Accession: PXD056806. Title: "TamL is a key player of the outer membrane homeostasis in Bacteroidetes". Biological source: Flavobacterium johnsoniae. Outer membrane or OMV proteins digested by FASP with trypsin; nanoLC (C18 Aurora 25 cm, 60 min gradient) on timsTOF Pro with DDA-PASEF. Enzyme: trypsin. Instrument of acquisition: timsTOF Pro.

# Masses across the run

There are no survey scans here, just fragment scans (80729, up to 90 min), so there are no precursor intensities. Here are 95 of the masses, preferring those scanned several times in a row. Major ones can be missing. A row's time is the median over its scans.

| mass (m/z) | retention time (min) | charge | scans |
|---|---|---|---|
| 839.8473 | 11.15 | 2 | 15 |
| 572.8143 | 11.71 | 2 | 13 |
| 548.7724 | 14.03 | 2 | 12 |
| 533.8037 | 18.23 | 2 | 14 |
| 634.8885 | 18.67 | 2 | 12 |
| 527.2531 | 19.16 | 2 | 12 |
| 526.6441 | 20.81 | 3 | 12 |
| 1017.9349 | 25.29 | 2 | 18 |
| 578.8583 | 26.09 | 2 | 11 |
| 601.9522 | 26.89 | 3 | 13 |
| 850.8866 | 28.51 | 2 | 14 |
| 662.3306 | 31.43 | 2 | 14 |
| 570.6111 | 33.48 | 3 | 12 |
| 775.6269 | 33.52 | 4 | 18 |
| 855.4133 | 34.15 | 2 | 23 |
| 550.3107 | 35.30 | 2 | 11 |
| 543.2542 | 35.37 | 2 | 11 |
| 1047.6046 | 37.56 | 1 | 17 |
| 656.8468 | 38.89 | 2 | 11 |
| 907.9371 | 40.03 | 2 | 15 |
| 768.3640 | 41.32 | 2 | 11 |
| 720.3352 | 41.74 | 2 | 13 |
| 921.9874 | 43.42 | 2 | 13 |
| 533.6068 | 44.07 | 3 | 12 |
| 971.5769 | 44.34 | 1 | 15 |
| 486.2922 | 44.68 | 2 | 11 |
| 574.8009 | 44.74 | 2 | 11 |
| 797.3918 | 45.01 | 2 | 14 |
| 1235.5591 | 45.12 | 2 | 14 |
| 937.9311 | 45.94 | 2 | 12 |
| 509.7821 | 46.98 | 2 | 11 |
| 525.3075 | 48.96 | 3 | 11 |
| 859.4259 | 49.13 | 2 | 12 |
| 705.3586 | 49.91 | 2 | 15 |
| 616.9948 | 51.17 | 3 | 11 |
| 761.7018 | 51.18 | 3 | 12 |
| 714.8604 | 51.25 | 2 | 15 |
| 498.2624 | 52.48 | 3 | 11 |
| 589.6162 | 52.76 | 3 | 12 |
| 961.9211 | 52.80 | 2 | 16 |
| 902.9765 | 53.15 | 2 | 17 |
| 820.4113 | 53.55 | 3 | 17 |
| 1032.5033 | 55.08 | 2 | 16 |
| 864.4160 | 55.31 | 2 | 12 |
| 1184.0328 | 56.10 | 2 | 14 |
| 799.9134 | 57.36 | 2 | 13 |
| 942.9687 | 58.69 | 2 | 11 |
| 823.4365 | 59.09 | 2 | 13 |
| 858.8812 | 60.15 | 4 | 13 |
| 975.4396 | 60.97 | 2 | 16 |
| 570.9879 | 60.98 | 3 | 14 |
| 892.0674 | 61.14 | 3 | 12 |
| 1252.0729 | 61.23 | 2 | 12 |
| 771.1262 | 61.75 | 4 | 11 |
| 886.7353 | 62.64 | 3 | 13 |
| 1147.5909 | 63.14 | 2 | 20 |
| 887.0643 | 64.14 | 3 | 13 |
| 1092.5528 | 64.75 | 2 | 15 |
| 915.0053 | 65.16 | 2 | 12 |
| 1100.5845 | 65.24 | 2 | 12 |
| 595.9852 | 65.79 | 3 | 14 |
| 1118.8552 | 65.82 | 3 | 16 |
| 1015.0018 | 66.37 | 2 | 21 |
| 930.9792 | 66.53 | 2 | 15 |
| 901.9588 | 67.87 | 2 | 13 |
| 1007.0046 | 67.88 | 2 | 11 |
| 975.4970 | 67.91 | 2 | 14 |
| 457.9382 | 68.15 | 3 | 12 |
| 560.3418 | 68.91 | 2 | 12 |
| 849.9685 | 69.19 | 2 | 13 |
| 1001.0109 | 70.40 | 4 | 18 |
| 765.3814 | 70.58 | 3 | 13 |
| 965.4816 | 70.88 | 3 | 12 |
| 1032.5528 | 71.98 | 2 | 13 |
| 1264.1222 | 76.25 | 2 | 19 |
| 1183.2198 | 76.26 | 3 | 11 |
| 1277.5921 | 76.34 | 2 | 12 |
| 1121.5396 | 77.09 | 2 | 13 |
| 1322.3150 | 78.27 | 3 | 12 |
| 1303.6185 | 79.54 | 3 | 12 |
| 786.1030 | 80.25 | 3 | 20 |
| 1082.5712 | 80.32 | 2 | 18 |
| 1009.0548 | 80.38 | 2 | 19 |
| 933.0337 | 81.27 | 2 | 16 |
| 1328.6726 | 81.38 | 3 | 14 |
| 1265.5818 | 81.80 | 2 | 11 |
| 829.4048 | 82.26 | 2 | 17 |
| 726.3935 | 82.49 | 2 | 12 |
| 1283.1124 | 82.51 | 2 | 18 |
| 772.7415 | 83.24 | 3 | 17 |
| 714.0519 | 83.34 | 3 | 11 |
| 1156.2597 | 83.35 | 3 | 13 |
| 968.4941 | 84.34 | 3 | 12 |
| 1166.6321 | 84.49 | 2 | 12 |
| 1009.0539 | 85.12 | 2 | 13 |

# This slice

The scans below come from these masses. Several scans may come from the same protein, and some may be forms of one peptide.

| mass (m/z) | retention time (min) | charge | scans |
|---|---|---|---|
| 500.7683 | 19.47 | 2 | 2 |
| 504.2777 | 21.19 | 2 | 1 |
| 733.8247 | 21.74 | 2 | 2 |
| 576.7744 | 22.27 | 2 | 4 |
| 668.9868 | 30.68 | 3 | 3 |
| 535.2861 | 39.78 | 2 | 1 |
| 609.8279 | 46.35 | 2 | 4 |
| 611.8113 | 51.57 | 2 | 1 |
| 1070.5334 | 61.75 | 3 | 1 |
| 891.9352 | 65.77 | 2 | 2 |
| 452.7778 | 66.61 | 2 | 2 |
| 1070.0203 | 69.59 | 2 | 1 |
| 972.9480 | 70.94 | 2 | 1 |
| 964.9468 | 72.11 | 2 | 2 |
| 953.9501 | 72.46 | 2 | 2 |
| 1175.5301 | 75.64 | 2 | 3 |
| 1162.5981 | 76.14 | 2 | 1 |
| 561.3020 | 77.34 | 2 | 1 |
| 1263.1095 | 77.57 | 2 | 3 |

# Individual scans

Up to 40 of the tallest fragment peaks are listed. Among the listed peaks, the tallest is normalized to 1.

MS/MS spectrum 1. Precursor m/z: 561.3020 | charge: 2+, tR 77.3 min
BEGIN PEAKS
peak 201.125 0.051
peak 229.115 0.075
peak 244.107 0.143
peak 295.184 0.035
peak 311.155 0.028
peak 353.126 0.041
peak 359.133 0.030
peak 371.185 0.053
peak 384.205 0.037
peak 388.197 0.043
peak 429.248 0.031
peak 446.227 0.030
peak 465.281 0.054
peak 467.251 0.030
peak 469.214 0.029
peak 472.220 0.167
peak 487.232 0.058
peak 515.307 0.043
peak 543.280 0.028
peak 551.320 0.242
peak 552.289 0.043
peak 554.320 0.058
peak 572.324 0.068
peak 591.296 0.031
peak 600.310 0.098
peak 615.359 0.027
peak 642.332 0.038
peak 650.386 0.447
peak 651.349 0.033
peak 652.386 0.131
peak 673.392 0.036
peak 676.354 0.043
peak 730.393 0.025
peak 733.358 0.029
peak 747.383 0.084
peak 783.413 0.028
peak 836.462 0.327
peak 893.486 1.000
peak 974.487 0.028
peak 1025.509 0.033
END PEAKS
Candidate: DIGWVSGIFK
Assignment confidence: 0.90
Next best: none
Protein: Type IX secretion system protein PorV domain-containing protein (SAMN05444388_101379, A0A1M5GEL9)
Ion assignments:
mz,ion
893.486,y8
650.386,y6
836.462,y7
551.320,y5
472.220,b4
244.107,internal GW
229.115,b2
201.125,a2
552.289,precursor-H2O++

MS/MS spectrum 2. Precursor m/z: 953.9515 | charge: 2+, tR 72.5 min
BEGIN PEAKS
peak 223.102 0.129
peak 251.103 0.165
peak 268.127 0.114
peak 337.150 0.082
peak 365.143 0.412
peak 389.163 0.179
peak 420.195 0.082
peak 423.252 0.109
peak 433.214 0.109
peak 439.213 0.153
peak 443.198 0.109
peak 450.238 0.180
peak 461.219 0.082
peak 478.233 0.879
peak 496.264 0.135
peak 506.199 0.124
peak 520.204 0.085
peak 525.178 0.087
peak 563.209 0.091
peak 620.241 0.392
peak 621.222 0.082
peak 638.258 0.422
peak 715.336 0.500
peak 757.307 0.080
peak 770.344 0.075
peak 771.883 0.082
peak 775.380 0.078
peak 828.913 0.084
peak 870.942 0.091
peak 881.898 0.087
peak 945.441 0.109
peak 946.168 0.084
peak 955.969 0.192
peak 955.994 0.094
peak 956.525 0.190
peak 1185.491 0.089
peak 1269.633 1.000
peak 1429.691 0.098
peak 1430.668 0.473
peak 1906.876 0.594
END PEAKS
Candidate: SYNLC[+57.0215]PTDYALGLYEK
Assignment confidence: 0.90
Next best: none
Protein: Starch-binding associating with outer membrane (SAMN05444388_1079, A0A1M5QF66)
Ion assignments:
mz,ion
1269.633,y11
478.233,b4
715.336,y12++
638.258,b5
365.143,b3
620.241,b5-H2O
956.525,y8
450.238,a4
251.103,b2
439.213,y3
945.441,precursor-NH3++
1429.691,y12
1185.491,b10
828.913,y14++
337.150,a3
621.222,b5-NH3
771.883,y13++

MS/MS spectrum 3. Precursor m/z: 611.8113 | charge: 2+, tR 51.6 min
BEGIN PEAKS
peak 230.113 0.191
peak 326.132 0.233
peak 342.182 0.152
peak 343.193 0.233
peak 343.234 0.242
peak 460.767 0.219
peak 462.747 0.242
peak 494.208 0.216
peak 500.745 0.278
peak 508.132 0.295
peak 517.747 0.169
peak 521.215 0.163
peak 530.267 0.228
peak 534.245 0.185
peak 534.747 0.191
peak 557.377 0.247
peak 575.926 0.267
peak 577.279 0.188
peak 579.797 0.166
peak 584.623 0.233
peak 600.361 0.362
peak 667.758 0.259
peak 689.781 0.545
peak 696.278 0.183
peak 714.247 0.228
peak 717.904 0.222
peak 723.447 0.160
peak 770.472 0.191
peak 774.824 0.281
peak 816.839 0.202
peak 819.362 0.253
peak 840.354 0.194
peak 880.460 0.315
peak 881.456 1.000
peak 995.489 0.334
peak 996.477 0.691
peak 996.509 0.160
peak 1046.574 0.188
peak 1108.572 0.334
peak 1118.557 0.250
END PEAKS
Candidate: NLDC[+57.0215]YTIPVK
Assignment confidence: 0.99
Next best: none
Protein: Starch-binding associating with outer membrane (SAMN05444388_1079, A0A1M5QF66)
Ion assignments:
mz,ion
995.489,y8
1108.572,y9
880.460,y7
343.234,y3
326.132,b3-NH3

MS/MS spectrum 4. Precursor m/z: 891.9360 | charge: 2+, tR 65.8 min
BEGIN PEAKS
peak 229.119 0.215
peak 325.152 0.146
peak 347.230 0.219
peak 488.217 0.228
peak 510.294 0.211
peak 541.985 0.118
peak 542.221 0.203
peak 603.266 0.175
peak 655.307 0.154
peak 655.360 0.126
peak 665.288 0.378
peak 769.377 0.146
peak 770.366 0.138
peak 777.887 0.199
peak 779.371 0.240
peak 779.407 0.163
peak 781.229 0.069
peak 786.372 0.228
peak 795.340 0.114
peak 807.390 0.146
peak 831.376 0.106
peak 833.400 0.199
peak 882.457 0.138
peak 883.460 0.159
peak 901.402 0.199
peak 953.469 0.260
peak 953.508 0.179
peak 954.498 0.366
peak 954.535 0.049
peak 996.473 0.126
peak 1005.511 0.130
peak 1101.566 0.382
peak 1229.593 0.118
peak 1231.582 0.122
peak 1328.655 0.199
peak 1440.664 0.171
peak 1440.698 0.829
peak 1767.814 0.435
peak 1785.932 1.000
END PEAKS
Candidate: EVNPNEFALDGSYSLK
Assignment confidence: 0.99
Next best: none
Protein: Type IX secretion system protein PorV domain-containing protein (SAMN05444388_101379, A0A1M5GEL9)
Ion assignments:
mz,ion
1440.698,y13
665.288,b6-H2O
488.217,internal PNEF
347.230,y3
229.119,b2
510.294,y4
777.887,y14++
901.402,b8
953.508,y9
325.152,b3-H2O
769.377,y7
882.457,y8
996.473,b9-H2O
1229.593,y11

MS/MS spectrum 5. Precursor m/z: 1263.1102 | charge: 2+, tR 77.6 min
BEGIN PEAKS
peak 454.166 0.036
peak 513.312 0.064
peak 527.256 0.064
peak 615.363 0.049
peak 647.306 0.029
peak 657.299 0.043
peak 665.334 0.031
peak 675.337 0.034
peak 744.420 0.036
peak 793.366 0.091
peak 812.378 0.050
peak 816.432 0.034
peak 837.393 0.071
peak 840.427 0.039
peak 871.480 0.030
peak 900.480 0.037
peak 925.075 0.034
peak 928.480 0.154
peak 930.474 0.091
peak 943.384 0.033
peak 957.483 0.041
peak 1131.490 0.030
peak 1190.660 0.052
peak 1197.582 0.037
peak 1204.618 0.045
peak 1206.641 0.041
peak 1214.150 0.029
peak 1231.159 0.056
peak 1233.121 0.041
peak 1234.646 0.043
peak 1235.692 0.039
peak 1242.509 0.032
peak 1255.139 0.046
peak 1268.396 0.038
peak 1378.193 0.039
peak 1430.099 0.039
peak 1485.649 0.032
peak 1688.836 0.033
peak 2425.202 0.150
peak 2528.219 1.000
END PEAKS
Candidate: LGNNQFYYFSSYLGGAETGAPLR
Assignment confidence: 0.90
Next best: none
Protein: Starch-binding associating with outer membrane (SAMN05444388_1079, A0A1M5QF66)
Ion assignments:
mz,ion
928.480,y10
837.393,b7
513.312,y5
527.256,b5
1204.618,y12
657.299,b6-NH3
1197.582,y22-H2O++
1688.836,y16
871.480,y9

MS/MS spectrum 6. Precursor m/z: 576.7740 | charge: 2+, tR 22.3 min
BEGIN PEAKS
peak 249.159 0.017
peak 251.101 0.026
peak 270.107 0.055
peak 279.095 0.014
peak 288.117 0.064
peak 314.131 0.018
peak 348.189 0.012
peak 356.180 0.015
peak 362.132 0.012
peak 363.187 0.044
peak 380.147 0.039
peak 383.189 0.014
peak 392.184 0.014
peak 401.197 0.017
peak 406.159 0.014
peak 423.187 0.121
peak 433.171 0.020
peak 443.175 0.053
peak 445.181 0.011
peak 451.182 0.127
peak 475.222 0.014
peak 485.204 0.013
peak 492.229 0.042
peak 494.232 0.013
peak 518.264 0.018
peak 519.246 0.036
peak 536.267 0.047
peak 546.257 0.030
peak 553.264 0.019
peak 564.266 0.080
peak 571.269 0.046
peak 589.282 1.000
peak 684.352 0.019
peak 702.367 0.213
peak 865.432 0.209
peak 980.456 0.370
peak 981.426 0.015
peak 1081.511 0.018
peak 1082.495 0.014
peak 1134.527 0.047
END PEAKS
Candidate: ATDYIPESEK
Assignment confidence: 0.99
Next best: none
Protein: Blue (Type 1) copper domain protein (Fjoh_2412, A5FH82)
Ion assignments:
mz,ion
589.282,y5
980.456,y8
702.367,y6
865.432,y7
451.182,b4
423.187,a4
564.266,b5
288.117,b3
270.107,b3-H2O
443.175,internal PESE
536.267,a5
571.269,y5-H2O
363.187,y3
492.229,y4
380.147,internal TDY
546.257,b5-H2O
251.101,internal DY-CO
433.171,b4-H2O
684.352,y6-H2O
1081.511,y9
392.184,internal DYI
279.095,internal DY
362.132,internal TDY-H2O

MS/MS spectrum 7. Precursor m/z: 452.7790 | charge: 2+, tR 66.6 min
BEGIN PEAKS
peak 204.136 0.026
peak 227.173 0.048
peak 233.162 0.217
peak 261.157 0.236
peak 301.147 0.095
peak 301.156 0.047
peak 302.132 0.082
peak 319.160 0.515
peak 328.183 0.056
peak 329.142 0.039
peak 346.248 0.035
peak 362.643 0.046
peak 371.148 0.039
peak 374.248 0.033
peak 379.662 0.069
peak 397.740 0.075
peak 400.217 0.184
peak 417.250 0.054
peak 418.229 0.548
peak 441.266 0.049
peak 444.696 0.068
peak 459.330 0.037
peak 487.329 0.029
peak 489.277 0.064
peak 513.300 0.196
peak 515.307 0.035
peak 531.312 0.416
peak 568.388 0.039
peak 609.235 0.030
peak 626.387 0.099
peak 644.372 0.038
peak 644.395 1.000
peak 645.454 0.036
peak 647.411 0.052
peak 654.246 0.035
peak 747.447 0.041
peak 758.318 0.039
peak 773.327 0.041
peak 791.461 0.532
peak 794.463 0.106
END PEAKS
Candidate: no peptide assigned

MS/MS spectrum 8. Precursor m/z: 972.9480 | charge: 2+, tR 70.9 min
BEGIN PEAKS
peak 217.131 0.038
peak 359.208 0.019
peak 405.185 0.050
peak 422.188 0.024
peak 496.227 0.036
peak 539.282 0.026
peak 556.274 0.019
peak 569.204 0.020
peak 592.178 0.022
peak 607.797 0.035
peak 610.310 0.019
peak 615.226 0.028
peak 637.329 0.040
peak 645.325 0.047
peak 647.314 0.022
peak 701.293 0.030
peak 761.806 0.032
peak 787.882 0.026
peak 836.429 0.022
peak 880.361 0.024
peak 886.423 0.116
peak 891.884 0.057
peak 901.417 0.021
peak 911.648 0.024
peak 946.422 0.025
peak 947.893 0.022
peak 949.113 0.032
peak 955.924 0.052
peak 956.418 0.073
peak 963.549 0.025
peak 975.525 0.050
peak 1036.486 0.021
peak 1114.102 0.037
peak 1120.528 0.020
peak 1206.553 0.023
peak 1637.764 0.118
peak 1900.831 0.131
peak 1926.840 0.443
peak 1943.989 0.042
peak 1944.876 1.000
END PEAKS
Candidate: GSYPFIC[+57.0215]SFPGHVAM[+15.9949]MK
Assignment confidence: 0.45
Next best: GSYPFIC[+57.0215]SFPGHVAMM[+15.9949]K (prob. 0.40)
The doubt is over which residue is modified.
Protein: Blue (Type 1) copper domain protein (Fjoh_2412, A5FH82)
Ion assignments under the best match:
mz,ion
1944.876,precursor
1637.764,y14
886.423,y8
496.227,y4
647.314,b6-H2O
1120.528,y10

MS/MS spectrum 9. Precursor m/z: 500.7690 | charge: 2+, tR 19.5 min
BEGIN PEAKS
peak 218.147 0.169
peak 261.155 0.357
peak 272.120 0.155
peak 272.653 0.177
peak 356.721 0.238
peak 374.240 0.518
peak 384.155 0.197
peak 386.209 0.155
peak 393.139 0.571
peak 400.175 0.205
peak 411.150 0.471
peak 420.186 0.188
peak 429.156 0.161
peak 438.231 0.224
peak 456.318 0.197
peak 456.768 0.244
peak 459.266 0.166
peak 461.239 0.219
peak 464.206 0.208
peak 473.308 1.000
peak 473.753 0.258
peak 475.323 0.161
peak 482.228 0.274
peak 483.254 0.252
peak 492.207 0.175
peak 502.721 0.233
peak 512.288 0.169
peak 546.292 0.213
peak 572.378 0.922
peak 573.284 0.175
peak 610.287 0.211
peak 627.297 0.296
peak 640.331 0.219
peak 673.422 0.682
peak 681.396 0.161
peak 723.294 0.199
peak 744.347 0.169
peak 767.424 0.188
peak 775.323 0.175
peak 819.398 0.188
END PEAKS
Candidate: no peptide assigned

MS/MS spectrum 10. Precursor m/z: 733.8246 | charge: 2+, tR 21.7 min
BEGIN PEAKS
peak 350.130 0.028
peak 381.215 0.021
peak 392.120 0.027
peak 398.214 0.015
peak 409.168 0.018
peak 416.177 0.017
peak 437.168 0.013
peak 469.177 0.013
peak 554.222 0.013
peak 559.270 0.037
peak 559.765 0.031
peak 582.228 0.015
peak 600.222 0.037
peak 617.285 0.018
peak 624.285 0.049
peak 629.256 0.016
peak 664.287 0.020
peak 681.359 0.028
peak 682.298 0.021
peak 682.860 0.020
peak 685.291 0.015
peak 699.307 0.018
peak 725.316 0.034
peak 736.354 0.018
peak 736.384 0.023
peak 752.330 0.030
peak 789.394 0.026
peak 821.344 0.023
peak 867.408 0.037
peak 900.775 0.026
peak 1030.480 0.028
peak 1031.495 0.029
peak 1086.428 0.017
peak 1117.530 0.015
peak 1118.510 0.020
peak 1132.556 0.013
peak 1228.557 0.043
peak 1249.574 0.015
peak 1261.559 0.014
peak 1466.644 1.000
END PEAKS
Candidate: GYESYGKADDFSK
Assignment confidence: 0.90
Next best: none
Protein: Starch-binding associating with outer membrane (SAMN05444388_1079, A0A1M5QF66)
Ion assignments:
mz,ion
1228.557,y11-H2O
559.270,y10++
867.408,y8
600.222,b5
725.316,precursor-NH3++
350.130,b3
1030.480,y9
381.215,y3
682.298,y6
664.287,y6-H2O
409.168,a4
1086.428,b10
582.228,b5-H2O
1117.530,y10
437.168,b4

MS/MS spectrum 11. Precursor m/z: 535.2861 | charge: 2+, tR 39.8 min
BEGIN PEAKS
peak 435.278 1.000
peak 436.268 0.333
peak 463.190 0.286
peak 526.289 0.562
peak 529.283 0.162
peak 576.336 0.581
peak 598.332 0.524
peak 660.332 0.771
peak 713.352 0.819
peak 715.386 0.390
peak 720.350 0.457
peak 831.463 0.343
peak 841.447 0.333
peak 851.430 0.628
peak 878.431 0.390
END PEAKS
Candidate: EVKDYFLR
Assignment confidence: 0.99
Next best: none
Protein: CBS domain-containing protein (SAMN05444388_110129, A0A1M5STL0)
Ion assignments:
mz,ion
435.278,y3
713.352,y5
526.289,precursor-H2O++
598.332,y4
878.431,b7-NH3
841.447,y6

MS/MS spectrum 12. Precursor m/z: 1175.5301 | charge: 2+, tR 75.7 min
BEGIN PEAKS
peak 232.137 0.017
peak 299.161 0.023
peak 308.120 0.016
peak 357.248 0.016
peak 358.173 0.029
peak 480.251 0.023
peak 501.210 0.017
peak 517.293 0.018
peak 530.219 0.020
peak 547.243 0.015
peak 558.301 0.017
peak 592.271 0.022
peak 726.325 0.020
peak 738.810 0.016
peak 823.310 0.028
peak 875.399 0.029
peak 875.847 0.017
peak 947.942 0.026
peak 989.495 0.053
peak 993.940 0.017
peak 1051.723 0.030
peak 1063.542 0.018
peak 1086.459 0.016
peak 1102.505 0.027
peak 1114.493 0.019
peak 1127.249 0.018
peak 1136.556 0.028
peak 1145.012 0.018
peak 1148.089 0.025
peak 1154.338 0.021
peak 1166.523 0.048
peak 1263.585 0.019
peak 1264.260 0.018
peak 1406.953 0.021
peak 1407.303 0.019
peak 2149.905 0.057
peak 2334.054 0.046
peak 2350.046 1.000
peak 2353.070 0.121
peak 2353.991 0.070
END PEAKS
Candidate: SIYGGNPWLFESGTDMYAEGR
Assignment confidence: 0.90
Next best: none
Protein: Starch-binding associating with outer membrane (SAMN05444388_1079, A0A1M5QF66)
Ion assignments:
mz,ion
2350.046,precursor
2149.905,y19
1166.523,precursor-H2O++
875.399,b8
592.271,b6
726.325,y6
232.137,y2
993.940,y18++
1086.459,y10

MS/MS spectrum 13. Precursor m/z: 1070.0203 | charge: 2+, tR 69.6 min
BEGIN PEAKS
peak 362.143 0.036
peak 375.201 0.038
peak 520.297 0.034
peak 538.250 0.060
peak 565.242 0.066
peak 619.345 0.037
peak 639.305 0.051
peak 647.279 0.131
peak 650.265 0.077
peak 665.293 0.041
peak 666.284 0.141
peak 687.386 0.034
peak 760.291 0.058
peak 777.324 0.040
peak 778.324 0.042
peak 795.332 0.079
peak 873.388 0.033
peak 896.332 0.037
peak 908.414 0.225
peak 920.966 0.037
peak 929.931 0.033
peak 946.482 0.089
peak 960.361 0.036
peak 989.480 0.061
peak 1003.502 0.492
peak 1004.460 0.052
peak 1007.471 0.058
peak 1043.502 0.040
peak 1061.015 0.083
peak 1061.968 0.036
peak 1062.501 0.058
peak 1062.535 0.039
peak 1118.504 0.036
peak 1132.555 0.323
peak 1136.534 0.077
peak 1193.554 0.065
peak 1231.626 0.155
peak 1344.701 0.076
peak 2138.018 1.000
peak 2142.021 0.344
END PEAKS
Candidate: NATFMTEIVEGPETTNGVTK
Assignment confidence: 0.90
Next best: none
Protein: Starch-binding associating with outer membrane (SAMN05444388_1079, A0A1M5QF66)
Ion assignments:
mz,ion
1003.502,y10
1132.555,y11
908.414,b8
1231.626,y12
666.284,b6
946.482,y9
1061.015,precursor-H2O++
795.332,b7
1136.534,b10
1344.701,y13
565.242,b5
1193.554,b11
989.480,b9-H2O
1007.471,b9
777.324,b7-H2O
619.345,y6
1118.504,b10-H2O

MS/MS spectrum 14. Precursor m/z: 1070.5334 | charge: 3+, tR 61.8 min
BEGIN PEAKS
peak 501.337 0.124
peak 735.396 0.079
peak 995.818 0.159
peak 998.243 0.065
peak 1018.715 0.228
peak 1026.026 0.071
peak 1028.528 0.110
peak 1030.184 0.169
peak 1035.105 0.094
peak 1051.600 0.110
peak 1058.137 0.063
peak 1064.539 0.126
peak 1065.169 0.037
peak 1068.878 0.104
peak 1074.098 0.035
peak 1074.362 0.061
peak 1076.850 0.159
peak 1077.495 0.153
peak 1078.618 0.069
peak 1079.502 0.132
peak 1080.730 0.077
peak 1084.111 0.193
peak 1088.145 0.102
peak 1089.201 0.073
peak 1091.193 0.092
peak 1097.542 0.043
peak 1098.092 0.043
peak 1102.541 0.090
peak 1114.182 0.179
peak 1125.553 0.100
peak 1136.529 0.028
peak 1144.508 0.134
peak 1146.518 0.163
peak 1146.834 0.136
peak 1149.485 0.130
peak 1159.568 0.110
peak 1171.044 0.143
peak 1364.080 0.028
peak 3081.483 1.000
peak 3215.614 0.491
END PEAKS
Candidate: not identified

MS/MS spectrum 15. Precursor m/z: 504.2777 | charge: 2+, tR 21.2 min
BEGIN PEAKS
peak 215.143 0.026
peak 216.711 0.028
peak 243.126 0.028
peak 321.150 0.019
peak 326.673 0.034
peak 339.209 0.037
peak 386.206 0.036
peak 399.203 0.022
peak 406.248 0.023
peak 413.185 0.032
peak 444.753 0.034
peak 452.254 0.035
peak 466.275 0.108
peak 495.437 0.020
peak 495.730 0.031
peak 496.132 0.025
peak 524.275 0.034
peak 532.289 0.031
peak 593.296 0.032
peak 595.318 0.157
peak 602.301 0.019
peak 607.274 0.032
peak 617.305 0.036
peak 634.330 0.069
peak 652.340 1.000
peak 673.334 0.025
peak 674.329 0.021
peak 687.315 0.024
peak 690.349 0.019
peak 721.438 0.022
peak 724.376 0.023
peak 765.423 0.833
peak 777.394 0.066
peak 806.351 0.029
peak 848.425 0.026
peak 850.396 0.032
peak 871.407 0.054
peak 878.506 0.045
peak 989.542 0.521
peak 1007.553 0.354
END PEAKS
Candidate: ELLGEYKR
Assignment confidence: 0.99
Next best: none
Protein: Starch-binding associating with outer membrane (SAMN05444388_1079, A0A1M5QF66)
Ion assignments:
mz,ion
652.340,y5
765.423,y6
1007.553,precursor
595.318,y4
466.275,y3
634.330,y5-H2O
878.506,y7
326.673,y5++
524.275,b5-H2O

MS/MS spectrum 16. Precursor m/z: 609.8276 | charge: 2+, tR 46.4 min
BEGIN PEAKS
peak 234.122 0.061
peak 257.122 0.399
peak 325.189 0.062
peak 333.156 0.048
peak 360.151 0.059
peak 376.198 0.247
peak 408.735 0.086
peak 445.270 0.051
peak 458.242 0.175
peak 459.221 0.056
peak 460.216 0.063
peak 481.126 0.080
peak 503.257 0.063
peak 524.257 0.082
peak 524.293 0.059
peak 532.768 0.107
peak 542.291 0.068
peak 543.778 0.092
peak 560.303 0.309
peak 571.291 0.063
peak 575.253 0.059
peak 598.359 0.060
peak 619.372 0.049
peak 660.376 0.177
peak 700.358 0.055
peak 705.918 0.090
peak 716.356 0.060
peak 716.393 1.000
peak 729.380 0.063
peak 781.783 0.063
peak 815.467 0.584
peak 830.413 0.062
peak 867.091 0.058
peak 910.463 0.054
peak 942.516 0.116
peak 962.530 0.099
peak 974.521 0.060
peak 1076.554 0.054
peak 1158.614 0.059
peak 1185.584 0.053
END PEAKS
Candidate: AANFVGVDGQLK
Assignment confidence: 0.99
Next best: none
Protein: Starch-binding associating with outer membrane (SAMN05444388_1079, A0A1M5QF66)
Ion assignments:
mz,ion
716.393,y7
815.467,y8
257.122,b3
560.303,y5
962.530,y9
542.291,y5-H2O
503.257,b5
1076.554,y10
445.270,y4
333.156,internal ANF

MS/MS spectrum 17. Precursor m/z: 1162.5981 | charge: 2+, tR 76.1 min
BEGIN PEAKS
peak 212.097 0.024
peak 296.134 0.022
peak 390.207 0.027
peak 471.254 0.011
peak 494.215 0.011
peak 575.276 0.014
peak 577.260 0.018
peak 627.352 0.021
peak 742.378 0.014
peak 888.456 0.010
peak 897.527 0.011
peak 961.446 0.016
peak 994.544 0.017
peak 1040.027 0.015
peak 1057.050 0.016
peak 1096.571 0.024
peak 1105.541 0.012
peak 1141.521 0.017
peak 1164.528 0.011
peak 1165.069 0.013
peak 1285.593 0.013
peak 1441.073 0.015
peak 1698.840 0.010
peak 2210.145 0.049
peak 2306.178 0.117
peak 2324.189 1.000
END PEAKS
Candidate: no peptide assigned

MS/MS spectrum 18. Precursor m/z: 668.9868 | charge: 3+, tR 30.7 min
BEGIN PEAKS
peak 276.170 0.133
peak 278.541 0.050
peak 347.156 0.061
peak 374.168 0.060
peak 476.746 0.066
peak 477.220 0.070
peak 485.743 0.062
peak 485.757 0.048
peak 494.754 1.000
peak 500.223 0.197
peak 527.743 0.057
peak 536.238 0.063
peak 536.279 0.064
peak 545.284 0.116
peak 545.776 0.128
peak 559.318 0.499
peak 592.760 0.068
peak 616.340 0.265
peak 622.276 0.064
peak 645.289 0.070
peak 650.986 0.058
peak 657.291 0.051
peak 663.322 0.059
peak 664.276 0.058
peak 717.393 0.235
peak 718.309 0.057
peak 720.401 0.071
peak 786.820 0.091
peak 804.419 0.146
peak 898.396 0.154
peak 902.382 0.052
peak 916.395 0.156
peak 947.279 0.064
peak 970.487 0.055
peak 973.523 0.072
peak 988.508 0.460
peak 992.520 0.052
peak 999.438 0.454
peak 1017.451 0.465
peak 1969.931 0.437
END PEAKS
Candidate: KFDDPDPTTPSSTGPVSTR
Assignment confidence: 0.90
Next best: none
Protein: Starch-binding associating with outer membrane (SAMN05444388_1079, A0A1M5QF66)
Ion assignments:
mz,ion
494.754,y10++
559.318,y5
1017.451,b9
988.508,y10
999.438,b9-H2O
616.340,y6
717.393,y7
500.223,b9-H2O++
916.395,b8
898.396,b8-H2O
804.419,y8
276.170,b2
545.284,y11++
592.760,b11-NH3++
536.279,y11-H2O++
374.168,b3-NH3
663.322,precursor-NH3+++
718.309,b6
970.487,y10-H2O
485.757,y10-H2O++

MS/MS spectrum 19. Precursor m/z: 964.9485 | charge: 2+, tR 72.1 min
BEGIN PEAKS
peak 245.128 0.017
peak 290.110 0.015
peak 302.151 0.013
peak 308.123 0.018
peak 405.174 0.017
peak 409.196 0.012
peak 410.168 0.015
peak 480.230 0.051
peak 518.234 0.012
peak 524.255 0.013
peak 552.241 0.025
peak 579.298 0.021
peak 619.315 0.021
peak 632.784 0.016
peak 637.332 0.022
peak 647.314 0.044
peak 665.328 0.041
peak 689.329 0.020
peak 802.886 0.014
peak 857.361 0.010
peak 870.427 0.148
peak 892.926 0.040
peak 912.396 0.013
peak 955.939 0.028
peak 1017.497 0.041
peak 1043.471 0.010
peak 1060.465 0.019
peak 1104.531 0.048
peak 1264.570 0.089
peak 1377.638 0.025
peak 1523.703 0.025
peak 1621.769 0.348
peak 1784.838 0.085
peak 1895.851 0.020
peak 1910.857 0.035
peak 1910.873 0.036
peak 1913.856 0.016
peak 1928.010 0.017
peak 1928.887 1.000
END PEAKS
Candidate: GSYPFIC[+57.0215]SFPGHVAMMK
Assignment confidence: 0.99
Next best: none
Protein: Blue (Type 1) copper domain protein (Fjoh_2412, A5FH82)
Ion assignments:
mz,ion
1928.887,precursor
1621.769,y14
870.427,y8
1264.570,y11
1784.838,y15
480.230,y4
1104.531,y10
647.314,b6-H2O
665.328,b6
1017.497,y9
892.926,y15++
955.939,precursor-H2O++
552.241,b5
1377.638,y12
637.332,a6
579.298,y5
689.329,y12++
308.123,b3
405.174,b4
245.128,internal PF
632.784,y11++
290.110,b3-H2O
802.886,y14-NH3++
912.396,b8
302.151,internal FPG
409.196,y3

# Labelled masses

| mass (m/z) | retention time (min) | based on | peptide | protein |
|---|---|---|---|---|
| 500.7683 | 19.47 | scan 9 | unknown | - |
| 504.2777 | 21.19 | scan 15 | ELLGEYKR | Starch-binding associating with outer membrane (A0A1M5QF66) |
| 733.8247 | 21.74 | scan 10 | GYESYGKADDFSK | Starch-binding associating with outer membrane (A0A1M5QF66) |
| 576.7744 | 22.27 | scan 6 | ATDYIPESEK | Blue (Type 1) copper domain protein (A5FH82) |
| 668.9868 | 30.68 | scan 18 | KFDDPDPTTPSSTGPVSTR | Starch-binding associating with outer membrane (A0A1M5QF66) |
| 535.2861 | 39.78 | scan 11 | EVKDYFLR | CBS domain-containing protein (A0A1M5STL0) |
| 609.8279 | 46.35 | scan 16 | AANFVGVDGQLK | Starch-binding associating with outer membrane (A0A1M5QF66) |
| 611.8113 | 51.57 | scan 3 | NLDC[+57.0215]YTIPVK | Starch-binding associating with outer membrane (A0A1M5QF66) |
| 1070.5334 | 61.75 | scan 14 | unknown | - |
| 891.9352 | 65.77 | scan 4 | EVNPNEFALDGSYSLK | Type IX secretion system protein PorV domain-containing protein (A0A1M5GEL9) |
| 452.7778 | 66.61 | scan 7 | unknown | - |
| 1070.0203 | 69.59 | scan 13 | NATFMTEIVEGPETTNGVTK | Starch-binding associating with outer membrane (A0A1M5QF66) |
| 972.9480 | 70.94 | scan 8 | GSYPFIC[+57.0215]SFPGHVAM[+15.9949]MK (site uncertain) | Blue (Type 1) copper domain protein (A5FH82) |
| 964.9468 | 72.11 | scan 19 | GSYPFIC[+57.0215]SFPGHVAMMK | Blue (Type 1) copper domain protein (A5FH82) |
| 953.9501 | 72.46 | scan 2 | SYNLC[+57.0215]PTDYALGLYEK | Starch-binding associating with outer membrane (A0A1M5QF66) |
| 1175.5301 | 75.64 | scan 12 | SIYGGNPWLFESGTDMYAEGR | Starch-binding associating with outer membrane (A0A1M5QF66) |
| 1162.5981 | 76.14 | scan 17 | unknown | - |
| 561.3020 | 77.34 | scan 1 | DIGWVSGIFK | Type IX secretion system protein PorV domain-containing protein (A0A1M5GEL9) |
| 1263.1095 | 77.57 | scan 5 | LGNNQFYYFSSYLGGAETGAPLR | Starch-binding associating with outer membrane (A0A1M5QF66) |

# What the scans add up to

- Scans 1 and 4: 2 peptides of Type IX secretion system protein PorV domain-containing protein (SAMN05444388_101379, A0A1M5GEL9). These scans cover residues 132-147 and 297-306 of its 402 residues.
- Scans 2, 3, 5, 10, 12, 13, 15, 16 and 18: 9 peptides of Starch-binding associating with outer membrane (SAMN05444388_1079, A0A1M5QF66). These scans cover residues 49-69, 209-221, 271-309, 315-334, 398-426, 486-493 and 516-527 of its 551 residues.
- Scans 6, 8 and 19: 2 peptides of Blue (Type 1) copper domain protein (Fjoh_2412, A5FH82). These scans cover residues 116-125 and 151-167 of its 173 residues.